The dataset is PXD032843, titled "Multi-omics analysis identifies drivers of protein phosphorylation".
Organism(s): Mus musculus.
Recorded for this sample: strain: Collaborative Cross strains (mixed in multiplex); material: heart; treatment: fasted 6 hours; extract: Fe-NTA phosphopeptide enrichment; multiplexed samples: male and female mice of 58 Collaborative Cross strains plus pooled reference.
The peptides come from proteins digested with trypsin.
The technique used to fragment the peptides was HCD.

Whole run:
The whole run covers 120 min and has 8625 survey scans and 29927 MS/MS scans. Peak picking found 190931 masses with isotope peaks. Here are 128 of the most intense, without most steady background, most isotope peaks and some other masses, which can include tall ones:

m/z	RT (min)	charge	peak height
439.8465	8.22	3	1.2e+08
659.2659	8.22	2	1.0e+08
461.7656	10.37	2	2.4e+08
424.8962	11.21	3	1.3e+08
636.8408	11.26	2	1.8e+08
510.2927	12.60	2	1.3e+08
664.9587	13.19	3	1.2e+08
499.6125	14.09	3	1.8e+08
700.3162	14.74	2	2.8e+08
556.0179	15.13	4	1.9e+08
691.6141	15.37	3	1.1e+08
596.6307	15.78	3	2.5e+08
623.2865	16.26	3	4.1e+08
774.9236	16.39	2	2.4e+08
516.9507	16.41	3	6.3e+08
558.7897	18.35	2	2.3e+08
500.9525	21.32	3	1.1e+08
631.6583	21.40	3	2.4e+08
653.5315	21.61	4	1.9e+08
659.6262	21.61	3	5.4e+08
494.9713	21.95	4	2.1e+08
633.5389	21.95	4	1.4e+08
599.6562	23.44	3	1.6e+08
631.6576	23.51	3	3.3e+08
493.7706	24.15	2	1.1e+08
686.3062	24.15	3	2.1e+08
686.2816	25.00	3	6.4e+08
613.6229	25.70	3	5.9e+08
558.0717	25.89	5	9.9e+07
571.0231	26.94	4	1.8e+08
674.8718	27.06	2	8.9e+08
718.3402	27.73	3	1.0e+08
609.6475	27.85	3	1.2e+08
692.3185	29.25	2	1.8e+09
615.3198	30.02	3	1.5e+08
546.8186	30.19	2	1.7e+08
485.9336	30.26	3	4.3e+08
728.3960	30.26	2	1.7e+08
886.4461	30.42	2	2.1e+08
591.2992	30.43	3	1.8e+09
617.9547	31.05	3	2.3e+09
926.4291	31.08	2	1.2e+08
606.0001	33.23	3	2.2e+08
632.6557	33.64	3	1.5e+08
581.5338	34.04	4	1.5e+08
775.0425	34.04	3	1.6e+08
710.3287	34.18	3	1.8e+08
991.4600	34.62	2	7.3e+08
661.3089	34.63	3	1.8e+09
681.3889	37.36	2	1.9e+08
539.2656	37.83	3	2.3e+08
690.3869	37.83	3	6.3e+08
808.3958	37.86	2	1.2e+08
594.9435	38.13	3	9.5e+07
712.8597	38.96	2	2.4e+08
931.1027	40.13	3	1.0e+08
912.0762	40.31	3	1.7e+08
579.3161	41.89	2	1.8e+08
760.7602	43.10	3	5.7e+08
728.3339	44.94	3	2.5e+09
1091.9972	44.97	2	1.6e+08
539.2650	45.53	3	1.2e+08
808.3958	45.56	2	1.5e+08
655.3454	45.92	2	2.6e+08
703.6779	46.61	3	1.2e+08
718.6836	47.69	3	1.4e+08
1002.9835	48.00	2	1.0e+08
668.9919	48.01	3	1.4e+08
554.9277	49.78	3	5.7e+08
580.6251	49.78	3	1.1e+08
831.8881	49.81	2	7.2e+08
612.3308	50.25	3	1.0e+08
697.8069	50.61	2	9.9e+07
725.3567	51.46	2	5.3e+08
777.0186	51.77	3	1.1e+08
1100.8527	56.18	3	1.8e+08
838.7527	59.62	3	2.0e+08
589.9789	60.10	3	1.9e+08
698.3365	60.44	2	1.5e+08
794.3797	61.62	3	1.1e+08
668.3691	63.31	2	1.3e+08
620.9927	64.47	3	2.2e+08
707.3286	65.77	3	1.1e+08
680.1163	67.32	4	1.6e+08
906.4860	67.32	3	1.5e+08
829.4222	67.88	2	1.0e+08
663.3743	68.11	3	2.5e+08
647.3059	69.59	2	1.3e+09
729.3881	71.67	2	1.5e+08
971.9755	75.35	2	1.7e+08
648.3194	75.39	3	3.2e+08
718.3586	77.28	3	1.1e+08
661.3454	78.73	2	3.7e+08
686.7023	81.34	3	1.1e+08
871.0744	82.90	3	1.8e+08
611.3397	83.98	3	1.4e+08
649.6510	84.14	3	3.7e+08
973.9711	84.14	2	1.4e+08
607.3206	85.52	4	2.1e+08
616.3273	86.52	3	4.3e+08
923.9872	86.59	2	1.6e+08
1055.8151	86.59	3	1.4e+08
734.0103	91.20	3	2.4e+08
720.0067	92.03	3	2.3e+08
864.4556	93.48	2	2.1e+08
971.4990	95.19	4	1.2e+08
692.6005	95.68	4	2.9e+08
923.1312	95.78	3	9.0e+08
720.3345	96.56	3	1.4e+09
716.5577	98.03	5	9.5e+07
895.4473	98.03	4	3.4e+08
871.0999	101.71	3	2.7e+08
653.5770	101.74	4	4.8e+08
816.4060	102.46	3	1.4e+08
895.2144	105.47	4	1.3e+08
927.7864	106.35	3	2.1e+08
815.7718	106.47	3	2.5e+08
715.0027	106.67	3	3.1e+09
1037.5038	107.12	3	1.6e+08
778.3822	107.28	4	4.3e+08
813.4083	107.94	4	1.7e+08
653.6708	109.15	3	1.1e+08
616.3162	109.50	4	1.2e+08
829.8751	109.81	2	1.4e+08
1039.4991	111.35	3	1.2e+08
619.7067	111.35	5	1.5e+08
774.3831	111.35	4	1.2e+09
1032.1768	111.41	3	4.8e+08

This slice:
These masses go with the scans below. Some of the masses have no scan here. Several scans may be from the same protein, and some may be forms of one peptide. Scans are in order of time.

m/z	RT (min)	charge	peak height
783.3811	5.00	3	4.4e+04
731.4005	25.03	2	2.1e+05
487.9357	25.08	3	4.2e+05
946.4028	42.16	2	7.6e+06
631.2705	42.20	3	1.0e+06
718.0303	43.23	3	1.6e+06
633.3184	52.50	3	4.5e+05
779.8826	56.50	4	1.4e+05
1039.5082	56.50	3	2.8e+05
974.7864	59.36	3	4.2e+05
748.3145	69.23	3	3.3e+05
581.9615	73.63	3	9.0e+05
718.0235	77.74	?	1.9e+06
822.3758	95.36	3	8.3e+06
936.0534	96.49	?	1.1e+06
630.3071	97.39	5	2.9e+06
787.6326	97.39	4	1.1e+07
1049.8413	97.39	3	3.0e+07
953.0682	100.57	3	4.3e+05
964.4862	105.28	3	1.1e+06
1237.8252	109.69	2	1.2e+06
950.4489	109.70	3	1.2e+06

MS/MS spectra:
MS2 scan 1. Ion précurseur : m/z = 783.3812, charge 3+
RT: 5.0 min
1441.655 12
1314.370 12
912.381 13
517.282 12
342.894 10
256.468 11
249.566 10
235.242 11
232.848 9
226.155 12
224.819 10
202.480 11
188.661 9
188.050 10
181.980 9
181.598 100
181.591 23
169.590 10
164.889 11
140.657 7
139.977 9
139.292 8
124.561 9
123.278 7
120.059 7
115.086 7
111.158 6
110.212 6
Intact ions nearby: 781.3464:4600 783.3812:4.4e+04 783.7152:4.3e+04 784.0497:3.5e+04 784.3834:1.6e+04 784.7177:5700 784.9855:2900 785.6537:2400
Labelled peaks: -
Leading candidate: not identified

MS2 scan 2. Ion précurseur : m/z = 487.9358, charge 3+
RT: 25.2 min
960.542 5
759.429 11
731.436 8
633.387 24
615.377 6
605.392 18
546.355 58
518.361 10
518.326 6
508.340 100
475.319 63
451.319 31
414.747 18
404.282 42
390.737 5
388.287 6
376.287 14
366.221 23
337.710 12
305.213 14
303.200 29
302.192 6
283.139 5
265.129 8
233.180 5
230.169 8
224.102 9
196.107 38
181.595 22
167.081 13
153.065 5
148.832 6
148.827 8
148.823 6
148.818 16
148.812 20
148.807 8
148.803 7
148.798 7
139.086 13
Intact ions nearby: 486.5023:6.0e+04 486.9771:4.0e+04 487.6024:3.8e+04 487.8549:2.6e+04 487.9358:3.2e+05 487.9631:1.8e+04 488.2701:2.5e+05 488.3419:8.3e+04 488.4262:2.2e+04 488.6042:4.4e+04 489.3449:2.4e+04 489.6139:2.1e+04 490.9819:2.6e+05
Labelled peaks: 451.32 y1; 508.34 y2; 605.39 y3; 303.20 y3^2; 404.28 b1; 475.32 b2; 546.36 b3; 633.39 b4; 337.71 y4-H3PO4^2; 731.44 y5-H3PO4; 366.22 y5-H3PO4^2; 960.54 y8-H3PO4; 615.38 b4-H2O; 759.43 b6-H3PO4; 376.29 a1; 518.36 a3; 305.21 intact tag
Leading candidate: [+304.2071]-VAASGS[+79.9663]PGK[+304.2071] (prob. 99%)
Source protein: Zinc finger CCCH-type antiviral protein 1 (Zc3hav1, Q3UPF5)

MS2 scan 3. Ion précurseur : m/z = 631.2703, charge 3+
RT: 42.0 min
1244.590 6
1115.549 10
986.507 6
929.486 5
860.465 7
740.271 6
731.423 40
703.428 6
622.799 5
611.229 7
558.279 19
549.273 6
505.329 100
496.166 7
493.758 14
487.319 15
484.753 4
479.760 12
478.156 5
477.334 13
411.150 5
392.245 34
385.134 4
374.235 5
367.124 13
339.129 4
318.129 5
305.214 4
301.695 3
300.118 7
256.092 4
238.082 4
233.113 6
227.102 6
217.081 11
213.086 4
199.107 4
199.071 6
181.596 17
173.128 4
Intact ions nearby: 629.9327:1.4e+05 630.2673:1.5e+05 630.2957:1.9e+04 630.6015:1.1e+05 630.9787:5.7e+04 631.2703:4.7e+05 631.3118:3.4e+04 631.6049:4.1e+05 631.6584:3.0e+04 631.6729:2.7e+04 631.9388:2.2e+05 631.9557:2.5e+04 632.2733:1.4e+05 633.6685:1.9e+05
Labelled peaks: 233.11 y2; 392.25 b1; 505.33 b2; 731.42 b4; 860.47 b5; 487.32 b2-H2O; 929.49 b6-H3PO4; 986.51 b7-H3PO4; 1115.55 b8-H3PO4; 1244.59 b9-H3PO4; 477.33 a2; 703.43 a4; 199.07 int(TD-H2O); 199.11 int(PE-CO); 217.08 int(TD); 227.10 int(PE); 300.12 int(TDT-H2O); 318.13 int(TDT); 305.21 intact tag
Leading candidate: [+304.2071]-SLPEES[+79.9663]GEETDTVD (prob. 99%)
Source protein: Inter-alpha-trypsin inhibitor heavy chain H2 (Itih2, Q61703)

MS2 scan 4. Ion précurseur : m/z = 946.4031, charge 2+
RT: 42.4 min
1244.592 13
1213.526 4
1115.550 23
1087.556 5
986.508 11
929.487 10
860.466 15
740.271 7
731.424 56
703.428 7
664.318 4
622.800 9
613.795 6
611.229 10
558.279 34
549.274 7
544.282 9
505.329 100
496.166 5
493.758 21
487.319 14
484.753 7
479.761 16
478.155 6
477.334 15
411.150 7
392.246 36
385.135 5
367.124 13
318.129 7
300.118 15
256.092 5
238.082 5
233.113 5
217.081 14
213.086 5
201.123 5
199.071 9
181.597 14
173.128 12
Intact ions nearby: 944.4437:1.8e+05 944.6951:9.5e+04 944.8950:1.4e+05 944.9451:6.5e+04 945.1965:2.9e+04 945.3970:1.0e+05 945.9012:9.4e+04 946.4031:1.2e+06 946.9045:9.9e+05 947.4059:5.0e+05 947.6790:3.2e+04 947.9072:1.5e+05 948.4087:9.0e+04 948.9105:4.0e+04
The same neutral mass as scan 3, in a different charge state and at about the same time. Shared peaks include that scan's b1, b2, b4, b5 and y2.
Labelled peaks: 233.11 y2; 392.25 b1; 505.33 b2; 731.42 b4; 860.47 b5; 1213.53 b8; 487.32 b2-H2O; 929.49 b6-H3PO4; 986.51 b7-H3PO4; 1115.55 b8-H3PO4; 1244.59 b9-H3PO4; 477.33 a2; 703.43 a4; 173.13 int(TV-CO); 199.07 int(TD-H2O); 201.12 int(TV); 217.08 int(TD); 300.12 int(TDT-H2O); 318.13 int(TDT)
Leading candidate: [+304.2071]-SLPEES[+79.9663]GEETDTVD (prob. 99%)
Source protein: Inter-alpha-trypsin inhibitor heavy chain H2 (Itih2, Q61703)

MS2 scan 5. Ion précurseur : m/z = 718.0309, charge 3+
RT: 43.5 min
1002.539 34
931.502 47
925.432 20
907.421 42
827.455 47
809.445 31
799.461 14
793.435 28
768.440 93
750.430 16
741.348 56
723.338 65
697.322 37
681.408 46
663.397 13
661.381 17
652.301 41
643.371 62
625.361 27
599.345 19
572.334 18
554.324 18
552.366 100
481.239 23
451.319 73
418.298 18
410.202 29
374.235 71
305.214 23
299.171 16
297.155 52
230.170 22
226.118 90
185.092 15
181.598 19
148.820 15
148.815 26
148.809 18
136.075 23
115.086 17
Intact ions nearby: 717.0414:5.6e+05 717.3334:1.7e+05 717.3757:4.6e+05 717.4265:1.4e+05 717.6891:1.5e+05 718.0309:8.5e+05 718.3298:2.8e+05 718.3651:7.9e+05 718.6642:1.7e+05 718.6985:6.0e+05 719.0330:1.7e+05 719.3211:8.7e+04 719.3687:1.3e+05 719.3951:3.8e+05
Labelled peaks: 451.32 y1; 552.37 y2; 681.41 y3; 768.44 y4; 931.50 y5; 1002.54 y6; 741.35 b4; 925.43 b6; 663.40 y3-H2O; 750.43 y4-H2O; 572.33 b3-H3PO4; 652.30 b3-H2O; 643.37 b4-H3PO4; 723.34 b4-H2O; 827.46 b6-H3PO4; 907.42 b6-H2O; 185.09 int(PS); 226.12 int(PQ); 297.16 int(PQA); 410.20 int(PSPQ); 481.24 int(PSPQA); 136.08 imm Y; 305.21 intact tag
Leading candidate: [+304.2071]-S[+79.9663]PTAPSPQAYSETK[+304.2071] (prob. 99%)
Source protein: Cingulin-like protein 1 (Cgnl1, Q6AW69)

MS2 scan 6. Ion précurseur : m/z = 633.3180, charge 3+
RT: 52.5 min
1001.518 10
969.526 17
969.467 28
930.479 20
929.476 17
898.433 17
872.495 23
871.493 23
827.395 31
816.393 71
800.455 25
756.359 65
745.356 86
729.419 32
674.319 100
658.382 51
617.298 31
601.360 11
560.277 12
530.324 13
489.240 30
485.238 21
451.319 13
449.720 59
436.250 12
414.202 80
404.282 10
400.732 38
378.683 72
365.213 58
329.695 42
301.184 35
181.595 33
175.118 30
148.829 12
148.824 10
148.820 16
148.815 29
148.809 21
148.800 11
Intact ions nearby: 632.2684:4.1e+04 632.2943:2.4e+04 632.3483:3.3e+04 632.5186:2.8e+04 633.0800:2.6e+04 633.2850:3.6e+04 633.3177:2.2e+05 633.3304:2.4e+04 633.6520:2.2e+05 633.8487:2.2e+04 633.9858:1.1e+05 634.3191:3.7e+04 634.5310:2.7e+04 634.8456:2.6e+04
Labelled peaks: 175.12 y1; 489.24 y5; 560.28 y6; 617.30 y7; 674.32 y8; 745.36 y9; 816.39 y10; 929.48 y11; 404.28 b1; 756.36 b5; 827.40 b6; 898.43 b7; 969.47 b8; 530.32 b3-H3PO4; 601.36 b4-H3PO4; 658.38 b5-H3PO4; 729.42 b6-H3PO4; 800.46 b7-H3PO4; 871.49 b8-H3PO4; 872.50 b8-H3PO4 isotope; 930.48 y11 isotope
Leading candidate: [+304.2071]-VGS[+79.9663]AGAAALAAGGAGGAER (prob. 99%)
Source protein: Cytoplasmic dynein 2 intermediate chain 2 (Dync2i2, Q5U4F6)

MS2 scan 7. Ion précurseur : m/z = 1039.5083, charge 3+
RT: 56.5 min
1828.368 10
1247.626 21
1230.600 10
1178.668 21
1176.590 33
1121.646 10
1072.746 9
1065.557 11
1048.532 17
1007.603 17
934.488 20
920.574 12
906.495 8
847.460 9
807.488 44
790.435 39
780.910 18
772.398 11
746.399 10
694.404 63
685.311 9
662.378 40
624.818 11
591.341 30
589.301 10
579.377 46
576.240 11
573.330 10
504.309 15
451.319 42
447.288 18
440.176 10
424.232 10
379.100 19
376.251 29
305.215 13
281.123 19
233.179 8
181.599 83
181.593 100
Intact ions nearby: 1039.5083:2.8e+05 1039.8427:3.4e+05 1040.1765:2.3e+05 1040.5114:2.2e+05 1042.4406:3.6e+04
Labelled peaks: 451.32 y1; 579.38 y2; 694.40 y3; 807.49 y4; 920.57 y5; 1007.60 y6; 1121.65 y7; 1178.67 y8; 746.40 y11^2; 376.25 b1; 447.29 b2; 504.31 b3; 591.34 b4; 662.38 b5; 790.44 b6; 847.46 b7; 934.49 b8; 1048.53 b9; 1176.59 b10; 1247.63 b11; 780.91 y12-H3PO4^2; 573.33 b4-H2O; 1230.60 b11-NH3; 906.50 a8; 379.10 int(PNS[+79.9663]); 305.22 intact tag
Leading candidate: [+304.2071]-AAGSAQGSNQAPNS[+79.9663]PSEGNSLLDQK[+304.2071] (prob. 95%)
Source protein: Cingulin-like protein 1 (Cgnl1, Q6AW69)

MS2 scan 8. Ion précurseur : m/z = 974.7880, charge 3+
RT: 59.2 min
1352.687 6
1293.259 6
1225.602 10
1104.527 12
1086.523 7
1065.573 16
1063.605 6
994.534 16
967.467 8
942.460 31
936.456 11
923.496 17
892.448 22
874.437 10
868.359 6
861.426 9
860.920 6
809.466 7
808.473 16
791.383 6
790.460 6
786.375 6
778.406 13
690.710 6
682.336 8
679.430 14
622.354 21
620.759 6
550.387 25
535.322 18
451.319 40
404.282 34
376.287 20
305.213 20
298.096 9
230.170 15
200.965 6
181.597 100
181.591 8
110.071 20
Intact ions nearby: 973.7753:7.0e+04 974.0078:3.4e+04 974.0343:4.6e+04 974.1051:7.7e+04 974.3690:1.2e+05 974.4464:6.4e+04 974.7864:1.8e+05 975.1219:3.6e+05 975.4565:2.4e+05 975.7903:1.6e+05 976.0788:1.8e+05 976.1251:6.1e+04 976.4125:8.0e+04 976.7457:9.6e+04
Labelled peaks: 451.32 y1; 550.39 y2; 679.43 y3; 808.47 y4; 923.50 y5; 994.53 y6; 1065.57 y7; 1225.60 y8; 860.92 y13^2; 404.28 b1; 535.32 b2; 622.35 b3; 790.46 y4-H2O; 778.41 b5-H3PO4; 892.45 b6-H3PO4; 1104.53 b8-H3PO4; 376.29 a1; 298.10 int(HC[+57.0215]); 110.07 imm H; 305.21 intact tag; 861.43 y13^2 isotope
Leading candidate: [+304.2071]-VMSSS[+79.9663]NPDLTGSHC[+57.0215]AADEEVK[+304.2071] (prob. 60%); alternatively [+304.2071]-VMSS[+79.9663]SNPDLTGSHC[+57.0215]AADEEVK[+304.2071] (prob. 35%)
The peaks do not settle the modification site.
Source protein: Dedicator of cytokinesis protein 8 (Dock8, Q8C147)

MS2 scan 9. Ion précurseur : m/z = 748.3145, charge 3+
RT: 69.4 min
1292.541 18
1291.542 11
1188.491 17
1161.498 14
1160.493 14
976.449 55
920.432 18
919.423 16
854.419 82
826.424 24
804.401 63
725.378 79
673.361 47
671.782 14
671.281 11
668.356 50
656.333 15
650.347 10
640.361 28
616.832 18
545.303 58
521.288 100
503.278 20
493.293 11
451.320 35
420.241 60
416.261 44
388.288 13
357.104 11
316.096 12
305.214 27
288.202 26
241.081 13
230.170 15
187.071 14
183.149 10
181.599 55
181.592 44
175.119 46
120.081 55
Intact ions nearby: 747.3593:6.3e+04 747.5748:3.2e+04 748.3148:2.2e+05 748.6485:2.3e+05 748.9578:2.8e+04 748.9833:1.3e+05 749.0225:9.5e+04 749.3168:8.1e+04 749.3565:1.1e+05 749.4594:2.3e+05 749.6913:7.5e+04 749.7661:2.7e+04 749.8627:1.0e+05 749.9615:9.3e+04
Labelled peaks: 175.12 y1; 288.20 y2; 416.26 y3; 545.30 y4; 673.36 y5; 804.40 y6; 919.42 y7; 976.45 y8; 420.24 b1; 521.29 b2; 668.36 b3; 725.38 b4; 854.42 b5; 656.33 y5-NH3; 1160.49 y10-H3PO4; 1291.54 y11-H3PO4; 503.28 b2-H2O; 650.35 b3-H2O; 493.29 a2; 640.36 a3; 826.42 a5; 187.07 int(GE); 120.08 imm F; 305.21 intact tag; 920.43 y7 isotope; 1161.50 y10-H3PO4 isotope
Leading candidate: [+304.2071]-DTFGEMS[+79.9663]DGDMQEQLR (prob. 99%)
Source protein: Matrix-remodeling-associated protein 7 (Mxra7, Q9CZH7)

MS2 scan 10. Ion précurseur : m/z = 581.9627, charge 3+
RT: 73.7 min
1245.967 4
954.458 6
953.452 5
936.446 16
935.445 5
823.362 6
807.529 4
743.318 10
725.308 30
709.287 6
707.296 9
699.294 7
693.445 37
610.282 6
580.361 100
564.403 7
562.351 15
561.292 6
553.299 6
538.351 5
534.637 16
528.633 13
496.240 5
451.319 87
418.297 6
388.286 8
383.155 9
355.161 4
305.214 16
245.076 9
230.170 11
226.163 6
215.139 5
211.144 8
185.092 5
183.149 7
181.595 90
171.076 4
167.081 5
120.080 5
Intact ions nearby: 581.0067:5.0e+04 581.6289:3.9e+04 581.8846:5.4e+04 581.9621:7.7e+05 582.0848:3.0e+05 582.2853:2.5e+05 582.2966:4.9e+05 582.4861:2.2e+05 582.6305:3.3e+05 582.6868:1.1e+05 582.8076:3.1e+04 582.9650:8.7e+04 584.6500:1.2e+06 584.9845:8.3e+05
Labelled peaks: -
Leading candidate: unassigned

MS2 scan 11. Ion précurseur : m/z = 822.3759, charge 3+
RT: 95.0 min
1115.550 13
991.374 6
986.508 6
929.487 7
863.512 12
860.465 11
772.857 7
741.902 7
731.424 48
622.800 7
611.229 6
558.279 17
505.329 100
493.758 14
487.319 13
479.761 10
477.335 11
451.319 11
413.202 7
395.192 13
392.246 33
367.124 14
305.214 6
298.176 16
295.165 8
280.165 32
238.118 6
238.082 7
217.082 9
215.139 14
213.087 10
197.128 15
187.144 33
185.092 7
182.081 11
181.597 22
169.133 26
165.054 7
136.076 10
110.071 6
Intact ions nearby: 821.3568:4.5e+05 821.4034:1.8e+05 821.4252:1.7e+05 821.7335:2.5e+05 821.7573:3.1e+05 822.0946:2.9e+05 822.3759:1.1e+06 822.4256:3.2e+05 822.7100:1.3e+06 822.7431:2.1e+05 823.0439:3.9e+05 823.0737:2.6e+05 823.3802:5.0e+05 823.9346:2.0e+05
Compared with scan 4, this peptide measures about 573.31 Da heavier. Shared peaks include that scan's b1, b2, b4 and b5.
Labelled peaks: 182.08 y1; 295.17 y2; 392.25 b1; 505.33 b2; 731.42 b4; 860.47 b5; 487.32 b2-H2O; 929.49 b6-H3PO4; 986.51 b7-H3PO4; 1115.55 b8-H3PO4; 477.34 a2; 169.13 int(PV-CO); 185.09 int(DP-CO); 187.14 int(TL-CO); 197.13 int(PV); 213.09 int(DP); 215.14 int(TL); 217.08 int(TD); 280.17 int(PVT-H2O); 298.18 int(PVT); 413.20 int(TVDP); 136.08 imm Y; 305.21 intact tag
Leading candidate: [+304.2071]-SLPEES[+79.9663]GEETDTVDPVTLY (prob. 99%)
Source protein: Inter-alpha-trypsin inhibitor heavy chain H2 (Itih2, Q61703)

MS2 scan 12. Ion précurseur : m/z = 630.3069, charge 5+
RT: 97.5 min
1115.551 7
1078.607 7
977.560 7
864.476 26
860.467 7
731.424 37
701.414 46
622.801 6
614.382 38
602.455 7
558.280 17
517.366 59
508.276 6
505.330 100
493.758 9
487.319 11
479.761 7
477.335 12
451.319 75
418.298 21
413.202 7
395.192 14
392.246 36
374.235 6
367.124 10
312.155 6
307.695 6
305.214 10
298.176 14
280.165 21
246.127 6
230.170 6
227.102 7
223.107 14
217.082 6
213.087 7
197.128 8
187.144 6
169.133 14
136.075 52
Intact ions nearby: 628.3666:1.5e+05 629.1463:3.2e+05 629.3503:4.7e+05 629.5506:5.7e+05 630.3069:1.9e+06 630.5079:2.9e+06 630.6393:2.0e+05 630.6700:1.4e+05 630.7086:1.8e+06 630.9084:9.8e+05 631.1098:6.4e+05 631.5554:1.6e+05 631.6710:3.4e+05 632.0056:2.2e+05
Relative to scan 11, the neutral mass is about 682.39 Da heavier. Shared peaks include that scan's b1, b2, b4 and b5. Shifted by that mass: scan 11's y1 to 864.48 (y4 here), y2 to 977.56 (y5 here).
Labelled peaks: 451.32 y1; 614.38 y2; 307.70 y2^2; 701.41 y3; 864.48 y4; 977.56 y5; 1078.61 y6; 392.25 b1; 505.33 b2; 731.42 b4; 860.47 b5; 487.32 b2-H2O; 1115.55 b8-H3PO4; 477.34 a2; 169.13 int(PV-CO); 197.13 int(PV); 213.09 int(DP); 217.08 int(TD); 227.10 int(PE); 280.17 int(PVT-H2O); 298.18 int(PVT); 312.16 int(VDP); 413.20 int(TVDP); 136.08 imm Y; 305.21 intact tag
Leading candidate: [+304.2071]-SLPEES[+79.9663]GEETDTVDPVTLYSYK[+304.2071] (prob. 99%)
Source protein: Inter-alpha-trypsin inhibitor heavy chain H2 (Itih2, Q61703)

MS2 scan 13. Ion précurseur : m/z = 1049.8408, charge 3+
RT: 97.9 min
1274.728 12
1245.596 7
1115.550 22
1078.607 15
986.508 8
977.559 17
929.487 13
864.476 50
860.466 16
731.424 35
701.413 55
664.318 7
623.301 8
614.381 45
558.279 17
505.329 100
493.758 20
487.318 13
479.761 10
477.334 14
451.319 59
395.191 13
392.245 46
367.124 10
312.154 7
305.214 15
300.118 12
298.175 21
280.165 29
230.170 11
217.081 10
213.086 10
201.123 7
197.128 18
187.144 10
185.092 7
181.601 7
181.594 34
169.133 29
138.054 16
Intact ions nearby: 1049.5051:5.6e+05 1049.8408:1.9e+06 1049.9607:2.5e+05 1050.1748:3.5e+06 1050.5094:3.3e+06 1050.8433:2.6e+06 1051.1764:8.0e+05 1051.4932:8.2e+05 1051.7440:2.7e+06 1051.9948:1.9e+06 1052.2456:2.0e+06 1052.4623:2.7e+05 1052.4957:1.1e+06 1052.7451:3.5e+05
Same neutral mass as scan 12, in a different charge state and at about the same time. Shared peaks include scan 12's b4, b5, y1, y2, y3, y4, y5 and y6.
Labelled peaks: 451.32 y1; 614.38 y2; 701.41 y3; 864.48 y4; 977.56 y5; 1078.61 y6; 1274.73 y8; 392.25 b1; 505.33 b2; 731.42 b4; 860.47 b5; 487.32 b2-H2O; 929.49 b6-H3PO4; 986.51 b7-H3PO4; 1115.55 b8-H3PO4; 477.33 a2; 169.13 int(PV-CO); 185.09 int(DP-CO); 197.13 int(PV); 201.12 int(TV); 213.09 int(DP); 217.08 int(TD); 280.17 int(PVT-H2O); 298.18 int(PVT); 312.15 int(VDP); 305.21 intact tag
Leading candidate: [+304.2071]-SLPEES[+79.9663]GEETDTVDPVTLYSYK[+304.2071] (prob. 99%)
Source protein: Inter-alpha-trypsin inhibitor heavy chain H2 (Itih2, Q61703)

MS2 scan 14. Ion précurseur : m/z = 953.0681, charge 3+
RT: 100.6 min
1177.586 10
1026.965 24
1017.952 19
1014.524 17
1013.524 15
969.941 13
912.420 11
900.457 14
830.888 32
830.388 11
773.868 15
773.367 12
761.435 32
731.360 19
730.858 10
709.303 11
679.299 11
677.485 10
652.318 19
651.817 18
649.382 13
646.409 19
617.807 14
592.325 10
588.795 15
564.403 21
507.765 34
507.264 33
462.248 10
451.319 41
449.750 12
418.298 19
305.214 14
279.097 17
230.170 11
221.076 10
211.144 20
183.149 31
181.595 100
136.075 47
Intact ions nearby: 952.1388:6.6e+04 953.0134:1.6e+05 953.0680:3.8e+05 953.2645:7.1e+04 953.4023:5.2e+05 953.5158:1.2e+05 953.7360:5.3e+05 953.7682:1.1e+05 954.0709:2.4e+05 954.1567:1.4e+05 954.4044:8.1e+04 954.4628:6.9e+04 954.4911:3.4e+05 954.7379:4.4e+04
Labelled peaks: 221.08 y2; 709.30 y6; 418.30 b1; 646.41 b3; 761.44 b4; 449.75 b5^2; 1013.52 b6; 507.26 b6^2; 588.80 b7^2; 651.82 b9-H3PO4^2; 773.37 b11-H3PO4^2; 830.39 b12-H3PO4^2; 136.08 imm Y; 305.21 intact tag; 507.77 b6^2 isotope; 652.32 b9-H3PO4^2 isotope; 773.87 b11-H3PO4^2 isotope; 1014.52 b6 isotope
Leading candidate: [+304.2071]-LLDDHDYGS[+79.9663]WGNYNNPLYDDS (prob. 99%)
Source protein: Prostate androgen-regulated mucin-like protein 1 homolog (Parm1, Q923D3)

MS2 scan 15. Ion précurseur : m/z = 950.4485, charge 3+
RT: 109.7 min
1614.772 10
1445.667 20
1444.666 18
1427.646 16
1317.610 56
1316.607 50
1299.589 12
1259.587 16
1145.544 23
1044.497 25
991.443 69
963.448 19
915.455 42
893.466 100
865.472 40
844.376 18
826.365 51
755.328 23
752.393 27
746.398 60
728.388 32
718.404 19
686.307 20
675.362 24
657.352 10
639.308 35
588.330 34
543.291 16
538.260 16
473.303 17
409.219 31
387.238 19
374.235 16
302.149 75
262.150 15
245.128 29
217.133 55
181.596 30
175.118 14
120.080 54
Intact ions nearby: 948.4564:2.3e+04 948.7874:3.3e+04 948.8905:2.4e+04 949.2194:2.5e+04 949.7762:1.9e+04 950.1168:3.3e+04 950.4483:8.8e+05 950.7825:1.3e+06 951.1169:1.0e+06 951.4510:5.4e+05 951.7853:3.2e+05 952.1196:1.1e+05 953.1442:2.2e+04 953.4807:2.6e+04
Labelled peaks: 175.12 y1; 262.15 y2; 409.22 y3; 538.26 y4; 639.31 y5; 752.39 y6; 915.46 y7; 1044.50 y8; 1145.54 y9; 1259.59 y10; 1316.61 y11; 1444.67 y12; 1614.77 y14; 686.31 b3; 844.38 b5; 991.44 b6; 1299.59 y11-NH3; 1427.65 y12-NH3; 473.30 b2-H3PO4; 588.33 b3-H3PO4; 675.36 b4-H3PO4; 755.33 b4-H2O; 746.40 b5-H3PO4; 826.37 b5-H2O; 893.47 b6-H3PO4; 963.45 a6; 217.13 int(FP-CO); 245.13 int(FP); 302.15 int(PFG); 543.29 int(PFGLQ); 120.08 imm F; 1317.61 y11 isotope; 1445.67 y12 isotope
Leading candidate: [+304.2071]-S[+79.9663]VDSAFPFGLQGNTEYLTEFSR (prob. 99%)
Source protein: Cingulin-like protein 1 (Cgnl1, Q6AW69)

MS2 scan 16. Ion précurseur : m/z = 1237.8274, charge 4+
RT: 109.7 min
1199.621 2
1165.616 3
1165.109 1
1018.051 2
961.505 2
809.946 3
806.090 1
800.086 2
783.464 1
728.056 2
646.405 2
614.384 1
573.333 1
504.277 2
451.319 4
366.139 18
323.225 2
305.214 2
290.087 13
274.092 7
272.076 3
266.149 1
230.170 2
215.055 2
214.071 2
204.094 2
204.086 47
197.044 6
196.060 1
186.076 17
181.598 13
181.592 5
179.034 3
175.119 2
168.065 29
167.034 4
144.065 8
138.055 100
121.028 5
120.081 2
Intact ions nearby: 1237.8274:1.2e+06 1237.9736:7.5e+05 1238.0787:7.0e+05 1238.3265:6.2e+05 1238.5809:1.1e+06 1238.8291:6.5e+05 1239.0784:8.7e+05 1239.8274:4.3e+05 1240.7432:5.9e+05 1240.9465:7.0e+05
Labelled peaks: -
Leading candidate: none found

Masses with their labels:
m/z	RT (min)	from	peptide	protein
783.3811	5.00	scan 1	unlabelled	-
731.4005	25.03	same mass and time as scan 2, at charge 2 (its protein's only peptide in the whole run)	[+304.2071]-VAASGS[+79.9663]PGK[+304.2071]	Zc3hav1 (rests on one peptide)
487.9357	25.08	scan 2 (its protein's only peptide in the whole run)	[+304.2071]-VAASGS[+79.9663]PGK[+304.2071]	Zc3hav1 (rests on one peptide)
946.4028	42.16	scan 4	[+304.2071]-SLPEES[+79.9663]GEETDTVD	Itih2
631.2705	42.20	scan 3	[+304.2071]-SLPEES[+79.9663]GEETDTVD	Itih2
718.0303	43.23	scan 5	[+304.2071]-S[+79.9663]PTAPSPQAYSETK[+304.2071]	Cgnl1
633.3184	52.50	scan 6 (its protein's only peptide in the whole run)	[+304.2071]-VGS[+79.9663]AGAAALAAGGAGGAER	Dync2i2 (rests on one peptide)
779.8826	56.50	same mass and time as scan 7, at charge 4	[+304.2071]-AAGSAQGSNQAPNS[+79.9663]PSEGNSLLDQK[+304.2071]	Cgnl1
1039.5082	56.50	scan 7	[+304.2071]-AAGSAQGSNQAPNS[+79.9663]PSEGNSLLDQK[+304.2071]	Cgnl1
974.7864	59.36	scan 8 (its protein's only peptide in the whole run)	[+304.2071]-VMSSS[+79.9663]NPDLTGSHC[+57.0215]AADEEVK[+304.2071] (site uncertain)	Dock8 (rests on one peptide)
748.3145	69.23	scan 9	[+304.2071]-DTFGEMS[+79.9663]DGDMQEQLR	Mxra7
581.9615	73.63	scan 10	unlabelled	-
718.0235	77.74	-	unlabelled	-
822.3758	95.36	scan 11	[+304.2071]-SLPEES[+79.9663]GEETDTVDPVTLY	Itih2
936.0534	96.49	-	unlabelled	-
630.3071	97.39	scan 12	[+304.2071]-SLPEES[+79.9663]GEETDTVDPVTLYSYK[+304.2071]	Itih2
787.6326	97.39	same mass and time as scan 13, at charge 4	[+304.2071]-SLPEES[+79.9663]GEETDTVDPVTLYSYK[+304.2071]	Itih2
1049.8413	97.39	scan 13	[+304.2071]-SLPEES[+79.9663]GEETDTVDPVTLYSYK[+304.2071]	Itih2
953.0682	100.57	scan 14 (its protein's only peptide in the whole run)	[+304.2071]-LLDDHDYGS[+79.9663]WGNYNNPLYDDS	Parm1 (rests on one peptide)
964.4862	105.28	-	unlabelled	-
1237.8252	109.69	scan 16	unlabelled	-
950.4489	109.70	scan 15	[+304.2071]-S[+79.9663]VDSAFPFGLQGNTEYLTEFSR	Cgnl1

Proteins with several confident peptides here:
- Scans 3, 4, 11, 12 and 13: 3 peptides of Inter-alpha-trypsin inhibitor heavy chain H2 (Itih2, Q61703). These scans cover residues 55-76 of its 946 residues.
- Scans 5, 7 and 15: 3 peptides of Cingulin-like protein 1 (Cgnl1, Q6AW69). These scans cover residues 257-270, 389-410 and 588-612 of its 1297 residues.